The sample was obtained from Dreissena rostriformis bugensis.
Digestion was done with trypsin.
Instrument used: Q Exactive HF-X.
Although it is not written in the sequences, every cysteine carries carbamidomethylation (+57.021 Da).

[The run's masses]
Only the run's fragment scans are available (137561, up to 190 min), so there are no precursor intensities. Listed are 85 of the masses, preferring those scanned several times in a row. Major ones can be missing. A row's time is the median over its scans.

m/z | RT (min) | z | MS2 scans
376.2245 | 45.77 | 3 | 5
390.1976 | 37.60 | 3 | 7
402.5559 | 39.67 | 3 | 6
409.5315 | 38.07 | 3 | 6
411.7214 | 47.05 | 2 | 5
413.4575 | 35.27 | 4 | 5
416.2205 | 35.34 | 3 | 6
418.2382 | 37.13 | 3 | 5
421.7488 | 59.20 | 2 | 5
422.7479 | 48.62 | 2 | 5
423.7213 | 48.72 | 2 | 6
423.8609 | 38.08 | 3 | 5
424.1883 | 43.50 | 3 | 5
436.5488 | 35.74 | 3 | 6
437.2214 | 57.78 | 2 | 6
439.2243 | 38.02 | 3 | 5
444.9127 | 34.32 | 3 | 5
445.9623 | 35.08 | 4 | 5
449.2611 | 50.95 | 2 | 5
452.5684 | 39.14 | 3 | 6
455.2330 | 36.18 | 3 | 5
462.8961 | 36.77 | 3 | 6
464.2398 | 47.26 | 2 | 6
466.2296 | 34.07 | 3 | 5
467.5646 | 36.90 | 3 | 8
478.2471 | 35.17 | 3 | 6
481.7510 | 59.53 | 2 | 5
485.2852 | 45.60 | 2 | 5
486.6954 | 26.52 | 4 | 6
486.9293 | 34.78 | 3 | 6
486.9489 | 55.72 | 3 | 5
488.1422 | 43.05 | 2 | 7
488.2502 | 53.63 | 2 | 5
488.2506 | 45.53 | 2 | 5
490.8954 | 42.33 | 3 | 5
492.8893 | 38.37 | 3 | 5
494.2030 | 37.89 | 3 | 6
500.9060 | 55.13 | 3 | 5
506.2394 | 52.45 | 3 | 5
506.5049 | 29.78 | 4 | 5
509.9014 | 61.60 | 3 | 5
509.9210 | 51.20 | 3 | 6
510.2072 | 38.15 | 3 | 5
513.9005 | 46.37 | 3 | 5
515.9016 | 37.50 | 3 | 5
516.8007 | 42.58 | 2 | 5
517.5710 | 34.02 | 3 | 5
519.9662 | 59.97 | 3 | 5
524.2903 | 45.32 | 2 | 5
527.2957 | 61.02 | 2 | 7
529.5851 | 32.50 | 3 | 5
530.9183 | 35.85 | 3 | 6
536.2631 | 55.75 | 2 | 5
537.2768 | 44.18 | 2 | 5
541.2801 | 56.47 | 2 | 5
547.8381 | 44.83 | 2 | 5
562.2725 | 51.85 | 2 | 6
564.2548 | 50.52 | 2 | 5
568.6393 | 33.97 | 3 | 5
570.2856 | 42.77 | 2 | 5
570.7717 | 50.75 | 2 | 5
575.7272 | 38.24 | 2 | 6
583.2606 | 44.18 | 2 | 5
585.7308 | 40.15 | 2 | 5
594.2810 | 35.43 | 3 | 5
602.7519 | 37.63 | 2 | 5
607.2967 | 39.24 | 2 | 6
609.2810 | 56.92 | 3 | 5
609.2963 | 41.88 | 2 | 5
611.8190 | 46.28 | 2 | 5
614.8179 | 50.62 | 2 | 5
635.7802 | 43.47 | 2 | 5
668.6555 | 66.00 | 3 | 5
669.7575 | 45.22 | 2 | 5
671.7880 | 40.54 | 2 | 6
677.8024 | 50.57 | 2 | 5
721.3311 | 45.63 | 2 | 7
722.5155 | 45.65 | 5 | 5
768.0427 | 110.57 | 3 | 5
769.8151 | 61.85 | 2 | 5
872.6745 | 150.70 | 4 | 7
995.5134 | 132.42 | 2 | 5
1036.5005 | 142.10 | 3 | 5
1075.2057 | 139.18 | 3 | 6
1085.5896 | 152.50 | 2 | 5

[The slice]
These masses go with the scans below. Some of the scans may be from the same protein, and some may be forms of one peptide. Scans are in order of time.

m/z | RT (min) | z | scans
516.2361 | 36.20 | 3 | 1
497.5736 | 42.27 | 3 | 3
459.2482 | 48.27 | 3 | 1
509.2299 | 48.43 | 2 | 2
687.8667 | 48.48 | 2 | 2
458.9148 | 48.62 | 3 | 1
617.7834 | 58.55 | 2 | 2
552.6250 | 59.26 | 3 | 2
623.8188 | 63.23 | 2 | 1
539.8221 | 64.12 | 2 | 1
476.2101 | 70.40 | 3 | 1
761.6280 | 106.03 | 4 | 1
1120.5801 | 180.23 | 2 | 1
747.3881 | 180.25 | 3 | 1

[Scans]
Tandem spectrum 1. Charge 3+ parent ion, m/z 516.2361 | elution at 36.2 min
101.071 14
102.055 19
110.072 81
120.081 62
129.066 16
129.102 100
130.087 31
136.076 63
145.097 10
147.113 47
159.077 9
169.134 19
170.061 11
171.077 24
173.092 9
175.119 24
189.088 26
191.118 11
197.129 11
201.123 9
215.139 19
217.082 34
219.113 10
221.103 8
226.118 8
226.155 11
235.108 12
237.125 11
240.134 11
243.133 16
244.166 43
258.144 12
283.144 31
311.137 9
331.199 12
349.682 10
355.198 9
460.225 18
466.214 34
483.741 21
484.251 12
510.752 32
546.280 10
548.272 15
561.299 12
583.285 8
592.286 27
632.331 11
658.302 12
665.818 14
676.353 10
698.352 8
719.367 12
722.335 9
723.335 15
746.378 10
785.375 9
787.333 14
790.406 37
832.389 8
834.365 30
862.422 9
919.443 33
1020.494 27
Marked peaks:
  147.113 y1
  548.272 y5
  676.353 y6
  862.422 y8
  919.443 y9
  460.225 y9++
  1020.494 y10
  510.752 y10++
  592.286 y11++
  665.818 y12++
  723.335 y13++
  217.082 b2
  129.102 y1-H2O
  130.087 y1-NH3
  258.144 y2-H2O
  173.092 y3-H2O++
  237.125 y4-H2O++
  583.285 y11-H2O++
  189.088 a2
  101.071 imm Q
  102.055 imm E
  120.081 imm F
  136.076 imm Y
Leading candidate: TDFYTGGEKGQSEK
Match probability: 0.99
Source protein: Nuclear migration protein nudC (DPMN_055280, A0A9D4HQI4, Dreissena polymorpha)

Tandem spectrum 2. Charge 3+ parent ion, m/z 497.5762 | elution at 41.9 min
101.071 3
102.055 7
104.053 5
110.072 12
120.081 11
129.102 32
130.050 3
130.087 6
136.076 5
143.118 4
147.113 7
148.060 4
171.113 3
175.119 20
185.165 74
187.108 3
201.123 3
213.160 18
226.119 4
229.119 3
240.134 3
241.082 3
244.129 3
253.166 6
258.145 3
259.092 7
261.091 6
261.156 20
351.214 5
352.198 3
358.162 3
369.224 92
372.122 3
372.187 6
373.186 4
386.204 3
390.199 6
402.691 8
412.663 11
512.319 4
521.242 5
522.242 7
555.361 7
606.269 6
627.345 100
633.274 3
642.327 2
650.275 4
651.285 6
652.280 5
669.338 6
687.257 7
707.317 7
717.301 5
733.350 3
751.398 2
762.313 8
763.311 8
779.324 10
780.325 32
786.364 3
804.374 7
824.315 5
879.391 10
Marked peaks:
  147.113 y1
  606.269 y5
  707.317 y6
  804.374 y7
  402.691 y7++
  386.204 b3
  129.102 y1-H2O
  130.087 y1-NH3
  258.145 y2-NH3
  786.364 y7-H2O
  240.134 b2-NH3
  120.081 b2-H2O++
  669.338 b6-H2O
  101.071 a1
  102.055 imm E
  104.053 imm M
Leading candidate: QKEMGLPTSDEQK
Match probability: 0.90
Source protein: Nuclear migration protein nudC (DPMN_055280, A0A9D4HQI4, Dreissena polymorpha)

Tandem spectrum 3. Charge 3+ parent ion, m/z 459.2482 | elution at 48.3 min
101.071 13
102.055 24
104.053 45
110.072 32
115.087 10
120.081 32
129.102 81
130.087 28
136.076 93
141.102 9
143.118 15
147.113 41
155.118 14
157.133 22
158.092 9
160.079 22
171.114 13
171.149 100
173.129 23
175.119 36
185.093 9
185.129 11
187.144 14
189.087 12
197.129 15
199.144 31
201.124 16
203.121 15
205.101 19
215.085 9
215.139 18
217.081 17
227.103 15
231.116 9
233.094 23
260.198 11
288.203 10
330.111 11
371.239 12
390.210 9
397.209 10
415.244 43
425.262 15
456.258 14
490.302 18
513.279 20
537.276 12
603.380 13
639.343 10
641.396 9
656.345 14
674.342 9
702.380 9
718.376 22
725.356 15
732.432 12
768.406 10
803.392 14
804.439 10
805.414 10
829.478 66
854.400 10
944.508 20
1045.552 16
Marked peaks:
  147.113 y1
  490.302 y4
  603.380 y5
  732.432 y6
  829.478 y7
  415.244 y7++
  944.508 y8
  1045.552 y9
  199.144 b2
  129.102 y1-H2O
  130.087 y1-NH3
  171.149 a2
  102.055 imm E
  104.053 imm M
Leading candidate: VVMTDPEINTKK with an M+1 precursor
Match probability: 0.99
Source protein: Nuclear migration protein nudC (DPMN_055280, A0A9D4HQI4, Dreissena polymorpha)

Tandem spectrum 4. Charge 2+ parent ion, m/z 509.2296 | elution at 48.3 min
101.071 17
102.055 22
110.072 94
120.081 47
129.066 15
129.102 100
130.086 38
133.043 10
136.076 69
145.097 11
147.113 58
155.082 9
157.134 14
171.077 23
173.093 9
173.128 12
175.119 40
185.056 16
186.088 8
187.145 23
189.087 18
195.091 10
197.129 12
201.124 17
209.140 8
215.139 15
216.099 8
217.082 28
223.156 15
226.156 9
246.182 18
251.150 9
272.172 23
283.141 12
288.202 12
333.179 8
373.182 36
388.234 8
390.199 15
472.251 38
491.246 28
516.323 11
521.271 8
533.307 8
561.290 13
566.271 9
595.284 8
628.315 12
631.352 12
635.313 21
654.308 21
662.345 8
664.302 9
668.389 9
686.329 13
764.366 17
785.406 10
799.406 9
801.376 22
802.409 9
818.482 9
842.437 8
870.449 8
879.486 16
Relative to scan 1, this peptide measures about 529.24 Da lighter. Shared peaks include scan 1's b2 and y1. Moved by the same mass: scan 1's y8 to 333.179 (y3 here), y9 to 390.199 (y4 here), y10 to 491.246 (y5 here).
Marked peaks:
  147.113 y1
  333.179 y3
  390.199 y4
  491.246 y5
  654.308 y6
  801.376 y7
  217.082 b2
  129.102 y1-H2O
  130.086 y1-NH3
  189.087 a2
  216.099 internal TGG
  102.055 imm E
  120.081 imm F
  136.076 imm Y
Leading candidate: TDFYTGGEK
Match probability: 0.99
Source protein: Nuclear migration protein nudC (DPMN_055280, A0A9D4HQI4, Dreissena polymorpha)

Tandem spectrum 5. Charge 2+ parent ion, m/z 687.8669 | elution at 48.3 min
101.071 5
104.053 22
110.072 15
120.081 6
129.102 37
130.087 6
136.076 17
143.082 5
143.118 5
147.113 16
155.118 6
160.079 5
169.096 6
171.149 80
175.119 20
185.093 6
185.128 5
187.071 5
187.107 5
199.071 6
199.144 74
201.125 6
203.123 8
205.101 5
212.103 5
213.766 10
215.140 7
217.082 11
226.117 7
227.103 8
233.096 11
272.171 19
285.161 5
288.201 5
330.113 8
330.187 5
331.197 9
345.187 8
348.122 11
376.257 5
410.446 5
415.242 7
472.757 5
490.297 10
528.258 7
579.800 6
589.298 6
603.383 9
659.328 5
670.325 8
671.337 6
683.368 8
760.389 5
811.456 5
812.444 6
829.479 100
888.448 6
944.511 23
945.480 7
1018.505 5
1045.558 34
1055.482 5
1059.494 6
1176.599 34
Marked peaks:
  147.113 y1
  376.257 y3
  490.297 y4
  603.383 y5
  829.479 y7
  415.242 y7++
  944.511 y8
  472.757 y8++
  1045.558 y9
  1176.599 y10
  199.144 b2
  330.187 b3
  129.102 y1-H2O
  130.087 y1-NH3
  812.444 y7-NH3
  579.800 y10-H2O++
  528.258 b5-H2O
  171.149 a2
  199.071 internal TD-H2O
  205.101 internal MT-CO
  217.082 internal TD
  227.103 internal PE
  233.096 internal MT
  330.113 internal MTD-H2O
  348.122 internal MTD
  104.053 imm M
Leading candidate: VVMTDPEINTKK
Match probability: 0.99
Source protein: Nuclear migration protein nudC (DPMN_055280, A0A9D4HQI4, Dreissena polymorpha)

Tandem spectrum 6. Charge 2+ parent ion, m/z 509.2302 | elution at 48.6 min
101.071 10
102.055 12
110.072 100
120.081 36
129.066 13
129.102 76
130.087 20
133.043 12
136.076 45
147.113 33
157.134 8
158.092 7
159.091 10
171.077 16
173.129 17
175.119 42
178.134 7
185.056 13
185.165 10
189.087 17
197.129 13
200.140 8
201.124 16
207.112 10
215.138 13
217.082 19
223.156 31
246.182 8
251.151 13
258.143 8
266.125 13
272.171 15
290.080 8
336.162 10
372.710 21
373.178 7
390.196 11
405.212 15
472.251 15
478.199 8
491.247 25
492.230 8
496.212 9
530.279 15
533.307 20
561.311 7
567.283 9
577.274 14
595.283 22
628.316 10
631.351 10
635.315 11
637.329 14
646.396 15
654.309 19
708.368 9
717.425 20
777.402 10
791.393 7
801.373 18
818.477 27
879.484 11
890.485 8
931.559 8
Same precursor as scan 4 and at about the same time. Shared peaks include scan 4's b2, y1, y4, y5, y6 and y7.
Marked peaks:
  147.113 y1
  390.196 y4
  491.247 y5
  654.309 y6
  801.373 y7
  217.082 b2
  129.102 y1-H2O
  130.087 y1-NH3
  258.143 y2-H2O
  189.087 a2
  102.055 imm E
  120.081 imm F
  136.076 imm Y
Leading candidate: TDFYTGGEK
Match probability: 0.99
Source protein: Nuclear migration protein nudC (DPMN_055280, A0A9D4HQI4, Dreissena polymorpha)
Likely also present: HQETVITALKTER, 3+, precursor 509.28. Ions: y1 175.119, b2 266.125, y3 405.212, b4 496.212, y4 533.307, b5 595.283, b6 708.368, y6 717.425, y7 818.477, y8 931.559

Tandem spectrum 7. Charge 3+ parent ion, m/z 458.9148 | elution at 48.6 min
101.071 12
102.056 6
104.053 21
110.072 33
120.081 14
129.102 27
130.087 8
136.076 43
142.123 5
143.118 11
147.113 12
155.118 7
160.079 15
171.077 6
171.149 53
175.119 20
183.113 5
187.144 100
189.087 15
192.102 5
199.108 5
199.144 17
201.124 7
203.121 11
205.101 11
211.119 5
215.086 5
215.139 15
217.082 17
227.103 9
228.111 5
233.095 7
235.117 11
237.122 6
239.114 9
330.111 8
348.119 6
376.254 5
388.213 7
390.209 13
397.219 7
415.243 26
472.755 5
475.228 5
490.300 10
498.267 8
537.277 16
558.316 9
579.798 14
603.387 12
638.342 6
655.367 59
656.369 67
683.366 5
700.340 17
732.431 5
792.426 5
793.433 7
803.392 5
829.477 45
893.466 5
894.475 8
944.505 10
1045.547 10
Same neutral mass as scan 5, at another charge and at about the same time. The peaks in common include scan 5's y3, y4, y5, y7, y7++, y8, y8++ and y9.
Marked peaks:
  147.113 y1
  376.254 y3
  490.300 y4
  603.387 y5
  732.431 y6
  829.477 y7
  415.243 y7++
  944.505 y8
  472.755 y8++
  1045.547 y9
  638.342 y11++
  199.144 b2
  129.102 y1-H2O
  130.087 y1-NH3
  579.798 y10-H2O++
  171.149 a2
  102.056 imm E
  104.053 imm M
Leading candidate: VVMTDPEINTKK
Match probability: 0.99
Source protein: Nuclear migration protein nudC (DPMN_055280, A0A9D4HQI4, Dreissena polymorpha)

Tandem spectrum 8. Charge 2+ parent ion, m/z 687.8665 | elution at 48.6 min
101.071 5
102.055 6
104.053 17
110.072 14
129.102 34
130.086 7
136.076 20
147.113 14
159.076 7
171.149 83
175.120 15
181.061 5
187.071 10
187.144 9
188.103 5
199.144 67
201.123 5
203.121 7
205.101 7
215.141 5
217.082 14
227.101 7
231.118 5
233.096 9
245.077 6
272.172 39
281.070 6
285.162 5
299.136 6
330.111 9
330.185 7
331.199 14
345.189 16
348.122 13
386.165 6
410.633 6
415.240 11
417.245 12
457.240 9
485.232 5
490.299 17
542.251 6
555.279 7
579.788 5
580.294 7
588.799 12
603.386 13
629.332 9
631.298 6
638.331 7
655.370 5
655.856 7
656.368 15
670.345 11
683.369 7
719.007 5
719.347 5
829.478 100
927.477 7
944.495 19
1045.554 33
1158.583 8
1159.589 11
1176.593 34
Same precursor as scan 5 and at about the same time. Recurring here: scan 5's y1, y4, y5, y7, y7++, y8, y9 and y10.
Marked peaks:
  147.113 y1
  490.299 y4
  603.386 y5
  829.478 y7
  415.240 y7++
  944.495 y8
  1045.554 y9
  1176.593 y10
  588.799 y10++
  638.331 y11++
  199.144 b2
  330.185 b3
  129.102 y1-H2O
  130.086 y1-NH3
  927.477 y8-NH3
  1158.583 y10-H2O
  579.788 y10-H2O++
  629.332 y11-H2O++
  171.149 a2
  203.121 internal VM-CO
  205.101 internal MT-CO
  217.082 internal TD
  227.101 internal PE
  231.118 internal VM
  233.096 internal MT
  330.111 internal MTD-H2O
  348.122 internal MTD
  555.279 internal PEINT
  683.369 internal PEINTK
  102.055 imm E
  104.053 imm M
  580.294 y10-H2O++ 13C
  1159.589 y10-H2O 13C
Leading candidate: VVMTDPEINTKK
Match probability: 0.99
Source protein: Nuclear migration protein nudC (DPMN_055280, A0A9D4HQI4, Dreissena polymorpha)

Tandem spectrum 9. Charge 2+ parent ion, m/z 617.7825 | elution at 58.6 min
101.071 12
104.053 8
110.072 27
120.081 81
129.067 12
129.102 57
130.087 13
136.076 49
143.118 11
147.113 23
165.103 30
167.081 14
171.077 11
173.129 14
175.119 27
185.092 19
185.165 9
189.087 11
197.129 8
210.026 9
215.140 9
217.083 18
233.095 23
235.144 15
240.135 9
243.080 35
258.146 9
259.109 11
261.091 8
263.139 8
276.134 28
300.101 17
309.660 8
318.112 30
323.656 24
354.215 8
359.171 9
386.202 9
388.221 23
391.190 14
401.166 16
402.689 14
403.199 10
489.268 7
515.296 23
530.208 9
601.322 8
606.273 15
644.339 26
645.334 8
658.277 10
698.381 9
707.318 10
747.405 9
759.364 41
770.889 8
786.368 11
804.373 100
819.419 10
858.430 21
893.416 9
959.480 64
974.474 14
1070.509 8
Compared with scan 2, the neutral mass is about 256.16 Da lighter. The peaks in common include scan 2's y1, y5, y6, y7 and y7++.
Marked peaks:
  147.113 y1
  606.273 y5
  707.318 y6
  804.373 y7
  402.689 y7++
  974.474 y9
  261.091 b2
  318.112 b3
  129.102 y1-H2O
  130.087 y1-NH3
  258.146 y2-NH3
  386.202 y3-H2O
  786.368 y7-H2O
  243.080 b2-H2O
  300.101 b3-H2O
  233.095 a2
  401.166 internal PTSD
  530.208 internal PTSDE
  101.071 imm Q
  104.053 imm M
Leading candidate: EMGLPTSDEQK
Match probability: 0.99
Source protein: Nuclear migration protein nudC (DPMN_055280, A0A9D4HQI4, Dreissena polymorpha)

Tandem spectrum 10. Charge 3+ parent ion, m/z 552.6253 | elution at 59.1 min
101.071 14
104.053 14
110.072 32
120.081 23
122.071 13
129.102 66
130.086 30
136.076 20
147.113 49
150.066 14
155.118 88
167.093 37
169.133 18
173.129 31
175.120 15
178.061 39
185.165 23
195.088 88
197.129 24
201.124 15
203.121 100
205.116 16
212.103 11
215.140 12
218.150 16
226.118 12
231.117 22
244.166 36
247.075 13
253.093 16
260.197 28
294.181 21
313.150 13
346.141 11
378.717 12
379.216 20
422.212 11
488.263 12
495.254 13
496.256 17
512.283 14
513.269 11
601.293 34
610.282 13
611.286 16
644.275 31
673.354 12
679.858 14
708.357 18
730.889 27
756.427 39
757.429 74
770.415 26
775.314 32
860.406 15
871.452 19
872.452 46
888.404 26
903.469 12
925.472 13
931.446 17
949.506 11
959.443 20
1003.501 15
Marked peaks:
  147.113 y1
  260.197 y2
  512.283 y4
  925.472 y8
  730.889 y13++
  195.088 b2
  488.263 b5
  129.102 y1-H2O
  130.086 y1-NH3
  495.254 y4-NH3
  673.354 y12-H2O++
  167.093 a2
  294.181 internal PPV
  101.071 imm Q
  110.072 imm H
Leading candidate: GHPPVIEGDLQHDIK with an M+1 precursor
Match probability: 0.90
Source protein: Nuclear migration protein nudC (DPMN_055280, A0A9D4HQI4, Dreissena polymorpha)

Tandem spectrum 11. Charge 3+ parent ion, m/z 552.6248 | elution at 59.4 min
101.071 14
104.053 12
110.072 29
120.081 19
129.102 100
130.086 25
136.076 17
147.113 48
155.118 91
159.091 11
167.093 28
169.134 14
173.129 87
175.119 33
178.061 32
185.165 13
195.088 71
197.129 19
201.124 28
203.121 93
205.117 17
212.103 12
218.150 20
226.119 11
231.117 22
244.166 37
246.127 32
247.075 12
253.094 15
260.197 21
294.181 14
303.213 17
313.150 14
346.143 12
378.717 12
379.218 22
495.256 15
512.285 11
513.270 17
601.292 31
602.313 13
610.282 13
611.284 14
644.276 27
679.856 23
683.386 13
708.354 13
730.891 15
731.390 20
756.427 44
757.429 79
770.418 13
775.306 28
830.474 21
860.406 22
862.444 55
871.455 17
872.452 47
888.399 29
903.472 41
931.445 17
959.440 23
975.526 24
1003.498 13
Marked peaks:
  147.113 y1
  260.197 y2
  512.285 y4
  730.891 y13++
  195.088 b2
  129.102 y1-H2O
  130.086 y1-NH3
  495.256 y4-NH3
  167.093 a2
  101.071 imm Q
  110.072 imm H
  731.390 y13++ 13C
Leading candidate: GHPPVIEGDLQHDIK with an M+1 precursor
Match probability: 0.70
Source protein: Nuclear migration protein nudC (DPMN_055280, A0A9D4HQI4, Dreissena polymorpha), if the peptide is right

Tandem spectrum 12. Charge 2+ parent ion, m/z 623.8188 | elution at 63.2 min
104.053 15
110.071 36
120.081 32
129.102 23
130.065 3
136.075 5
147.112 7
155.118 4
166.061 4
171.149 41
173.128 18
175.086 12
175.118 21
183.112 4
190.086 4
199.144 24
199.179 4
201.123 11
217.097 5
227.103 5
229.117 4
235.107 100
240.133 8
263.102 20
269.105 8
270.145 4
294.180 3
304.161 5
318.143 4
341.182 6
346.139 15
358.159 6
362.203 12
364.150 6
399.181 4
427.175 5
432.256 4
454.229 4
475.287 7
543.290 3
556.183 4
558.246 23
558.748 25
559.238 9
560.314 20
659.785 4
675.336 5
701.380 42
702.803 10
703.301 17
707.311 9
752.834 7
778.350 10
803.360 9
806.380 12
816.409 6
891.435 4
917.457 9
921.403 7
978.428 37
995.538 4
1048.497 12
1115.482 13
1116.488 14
Compared with scan 8, the neutral mass is about 128.10 Da lighter. The peaks in common include that scan's b2 and y1. Moved by the same mass: scan 8's y4 to 362.203 (y3 here), y5 to 475.287 (y4 here), y7 to 701.380 (y6 here), y8 to 816.409 (y7 here), y9 to 917.457 (y8 here).
Marked peaks:
  147.112 y1
  362.203 y3
  475.287 y4
  701.380 y6
  816.409 y7
  917.457 y8
  1048.497 y9
  199.144 b2
  129.102 y1-H2O
  171.149 a2
  454.229 internal PEIN
  104.053 imm M
Leading candidate: VVMTDPEINTK
Match probability: 0.99
Source protein: Nuclear migration protein nudC (DPMN_055280, A0A9D4HQI4, Dreissena polymorpha)

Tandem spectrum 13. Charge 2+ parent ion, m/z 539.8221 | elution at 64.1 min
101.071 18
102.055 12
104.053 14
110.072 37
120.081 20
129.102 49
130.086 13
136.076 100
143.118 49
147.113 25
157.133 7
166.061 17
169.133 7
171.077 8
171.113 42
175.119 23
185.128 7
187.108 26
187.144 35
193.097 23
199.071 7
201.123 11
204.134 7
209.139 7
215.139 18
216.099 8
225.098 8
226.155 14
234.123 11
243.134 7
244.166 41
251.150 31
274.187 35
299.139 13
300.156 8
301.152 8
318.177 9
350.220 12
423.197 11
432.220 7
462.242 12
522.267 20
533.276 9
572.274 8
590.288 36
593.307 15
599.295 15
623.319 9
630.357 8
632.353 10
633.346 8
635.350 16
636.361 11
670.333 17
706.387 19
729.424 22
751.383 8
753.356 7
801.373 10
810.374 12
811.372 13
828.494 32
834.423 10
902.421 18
Marked peaks: none made
Leading candidate: no confident match

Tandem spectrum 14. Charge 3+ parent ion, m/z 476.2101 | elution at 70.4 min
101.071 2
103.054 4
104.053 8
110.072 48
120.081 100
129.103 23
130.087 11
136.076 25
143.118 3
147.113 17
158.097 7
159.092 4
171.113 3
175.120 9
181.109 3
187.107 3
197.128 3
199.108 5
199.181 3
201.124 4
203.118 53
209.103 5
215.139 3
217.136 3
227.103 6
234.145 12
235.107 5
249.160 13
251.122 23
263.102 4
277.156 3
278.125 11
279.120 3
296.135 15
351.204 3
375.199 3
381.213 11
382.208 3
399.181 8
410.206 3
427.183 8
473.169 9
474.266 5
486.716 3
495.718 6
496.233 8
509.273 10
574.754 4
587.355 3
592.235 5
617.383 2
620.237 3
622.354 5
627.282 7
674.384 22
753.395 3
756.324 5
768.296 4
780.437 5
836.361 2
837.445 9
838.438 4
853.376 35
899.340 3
Marked peaks:
  147.113 y1
  234.145 y2
  381.213 y3
  627.282 y5
  756.324 y6
  853.376 y7
  495.718 y8++
  427.183 y11+++
  129.103 y1-H2O
  130.087 y1-NH3
  486.716 y8-H2O++
  181.109 internal AH-CO
  199.108 internal PE-CO
  209.103 internal AH
  227.103 internal PE
  235.107 internal FS
  263.102 internal DF
  473.169 internal PEMD
  620.237 internal PEMDF
  104.053 imm M
  110.072 imm H
  120.081 imm F
Leading candidate: FM[Oxidation]AAHPEMDFSK
Match probability: 0.98
Source protein: Nuclear migration protein nudC (DPMN_055280, A0A9D4HQI4, Dreissena polymorpha)

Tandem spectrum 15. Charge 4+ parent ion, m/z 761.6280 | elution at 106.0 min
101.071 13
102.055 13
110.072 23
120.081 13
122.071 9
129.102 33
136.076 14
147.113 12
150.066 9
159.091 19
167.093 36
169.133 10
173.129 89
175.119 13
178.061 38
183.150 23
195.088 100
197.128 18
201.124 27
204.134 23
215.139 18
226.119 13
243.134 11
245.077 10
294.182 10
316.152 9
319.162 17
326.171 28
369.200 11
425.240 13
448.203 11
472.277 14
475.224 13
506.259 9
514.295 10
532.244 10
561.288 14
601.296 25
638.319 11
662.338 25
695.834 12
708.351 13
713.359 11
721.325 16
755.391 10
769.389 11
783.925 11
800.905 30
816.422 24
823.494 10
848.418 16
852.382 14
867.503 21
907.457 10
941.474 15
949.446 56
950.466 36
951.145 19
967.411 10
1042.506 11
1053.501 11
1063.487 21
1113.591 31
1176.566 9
Marked peaks: none made
Leading candidate: none found

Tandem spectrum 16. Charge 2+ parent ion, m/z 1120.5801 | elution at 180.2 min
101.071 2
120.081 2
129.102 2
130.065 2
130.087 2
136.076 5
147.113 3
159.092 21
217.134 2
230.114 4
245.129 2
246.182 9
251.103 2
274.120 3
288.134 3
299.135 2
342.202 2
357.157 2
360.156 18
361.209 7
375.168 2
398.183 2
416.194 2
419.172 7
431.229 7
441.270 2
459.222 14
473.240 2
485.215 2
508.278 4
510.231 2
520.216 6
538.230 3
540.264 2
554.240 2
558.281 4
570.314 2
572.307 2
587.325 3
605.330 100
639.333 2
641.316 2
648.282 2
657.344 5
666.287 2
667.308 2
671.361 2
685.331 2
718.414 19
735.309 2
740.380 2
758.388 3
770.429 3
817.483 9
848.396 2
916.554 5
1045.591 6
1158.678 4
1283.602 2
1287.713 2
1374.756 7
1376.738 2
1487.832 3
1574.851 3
Marked peaks:
  147.113 y1
  246.182 y2
  361.209 y3
  508.278 y4
  605.330 y5
  718.414 y6
  817.483 y7
  916.554 y8
  1045.591 y9
  1158.678 y10
  1287.713 y11
  1374.756 y12
  1487.832 y13
  1574.851 y14
  251.103 b2
  538.230 b4
  666.287 b5
  129.102 y1-H2O
  130.087 y1-NH3
  587.325 y5-H2O
  419.172 b3-H2O
  520.216 b4-H2O
  648.282 b5-H2O
  735.309 b6-H2O
  848.396 b7-H2O
  217.134 internal PF-CO
  230.114 internal TQ
  245.129 internal PF
  274.120 internal SW
  288.134 internal WT
  342.202 internal LEV
  357.157 internal SWT-H2O
  360.156 internal PFD
  375.168 internal SWT
  398.183 internal WTQ-H2O
  416.194 internal WTQ
  441.270 internal LEVV
  459.222 internal PFDV
  473.240 internal IPFD
  101.071 imm Q
  120.081 imm F
  136.076 imm Y
  159.092 imm W
Leading candidate: YSWTQSLSELEVVIPFDVK
Match probability: 0.99
Source protein: Nuclear migration protein nudC (DPMN_055280, A0A9D4HQI4, Dreissena polymorpha)

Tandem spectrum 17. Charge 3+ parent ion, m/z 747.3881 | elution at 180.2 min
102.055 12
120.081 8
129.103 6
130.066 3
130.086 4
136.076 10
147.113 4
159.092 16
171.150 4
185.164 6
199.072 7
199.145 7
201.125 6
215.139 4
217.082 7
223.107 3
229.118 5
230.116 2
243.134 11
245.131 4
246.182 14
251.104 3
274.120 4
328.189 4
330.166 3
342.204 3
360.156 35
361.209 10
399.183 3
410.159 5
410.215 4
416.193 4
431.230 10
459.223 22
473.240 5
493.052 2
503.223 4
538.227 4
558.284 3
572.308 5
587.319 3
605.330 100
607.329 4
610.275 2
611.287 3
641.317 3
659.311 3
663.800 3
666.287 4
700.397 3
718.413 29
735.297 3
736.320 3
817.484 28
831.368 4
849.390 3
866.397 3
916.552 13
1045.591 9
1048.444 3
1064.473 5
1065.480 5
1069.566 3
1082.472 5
Same neutral mass as scan 16, at another charge and at about the same time. Shared peaks include that scan's y1, y2, y3, y5, y6, y7, y8 and y9.
Marked peaks:
  147.113 y1
  246.182 y2
  361.209 y3
  605.330 y5
  718.413 y6
  817.484 y7
  916.552 y8
  1045.591 y9
  251.104 b2
  538.227 b4
  666.287 b5
  866.397 b7
  1082.472 b9
  129.103 y1-H2O
  130.086 y1-NH3
  587.319 y5-H2O
  700.397 y6-H2O
  1064.473 b9-H2O
  223.107 a2
  171.150 internal VV-CO
  199.072 internal SE-H2O
  199.145 internal VV
  201.125 internal SL
  215.139 internal EL-CO
  217.082 internal SE
  229.118 internal EV
  230.116 internal TQ
  243.134 internal EL
  245.131 internal PF
  274.120 internal SW
  328.189 internal EVV
  330.166 internal LSE
  342.204 internal LEV
  360.156 internal PFD
  416.193 internal WTQ
  459.223 internal PFDV
  473.240 internal IPFD
  503.223 internal SWTQ
  102.055 imm E
  120.081 imm F
  136.076 imm Y
  159.092 imm W
  1065.480 b9-H2O 13C
Leading candidate: YSWTQSLSELEVVIPFDVK
Match probability: 0.99
Source protein: Nuclear migration protein nudC (DPMN_055280, A0A9D4HQI4, Dreissena polymorpha)

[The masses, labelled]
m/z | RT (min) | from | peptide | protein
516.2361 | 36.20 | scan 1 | TDFYTGGEKGQSEK | Nuclear migration protein nudC (A0A9D4HQI4)
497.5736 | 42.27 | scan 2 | QKEMGLPTSDEQK | Nuclear migration protein nudC (A0A9D4HQI4)
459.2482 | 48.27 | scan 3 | VVMTDPEINTKK with an M+1 precursor | Nuclear migration protein nudC (A0A9D4HQI4)
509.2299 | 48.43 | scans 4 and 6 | TDFYTGGEK | Nuclear migration protein nudC (A0A9D4HQI4)
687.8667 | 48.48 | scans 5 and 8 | VVMTDPEINTKK | Nuclear migration protein nudC (A0A9D4HQI4)
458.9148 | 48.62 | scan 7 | VVMTDPEINTKK | Nuclear migration protein nudC (A0A9D4HQI4)
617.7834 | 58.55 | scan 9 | EMGLPTSDEQK | Nuclear migration protein nudC (A0A9D4HQI4)
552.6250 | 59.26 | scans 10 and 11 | GHPPVIEGDLQHDIK with an M+1 precursor | Nuclear migration protein nudC (A0A9D4HQI4)
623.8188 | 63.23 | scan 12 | VVMTDPEINTK | Nuclear migration protein nudC (A0A9D4HQI4)
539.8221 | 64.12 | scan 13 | unknown | -
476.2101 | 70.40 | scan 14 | FM[Oxidation]AAHPEMDFSK | Nuclear migration protein nudC (A0A9D4HQI4)
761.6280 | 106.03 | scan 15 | unknown | -
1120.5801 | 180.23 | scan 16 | YSWTQSLSELEVVIPFDVK | Nuclear migration protein nudC (A0A9D4HQI4)
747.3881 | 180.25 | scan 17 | YSWTQSLSELEVVIPFDVK | Nuclear migration protein nudC (A0A9D4HQI4)

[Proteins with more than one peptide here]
- Scans 1, 2, 3, 4, 5, 6, 7, 8, 9, 10, 12, 14, 16 and 17: 9 peptides of Nuclear migration protein nudC (DPMN_055280, A0A9D4HQI4, Dreissena polymorpha). These scans cover residues 37-50, 179-197, 220-234, 264-275, 303-315 and 323-334 of its 338 residues. Scan 11 may belong here too.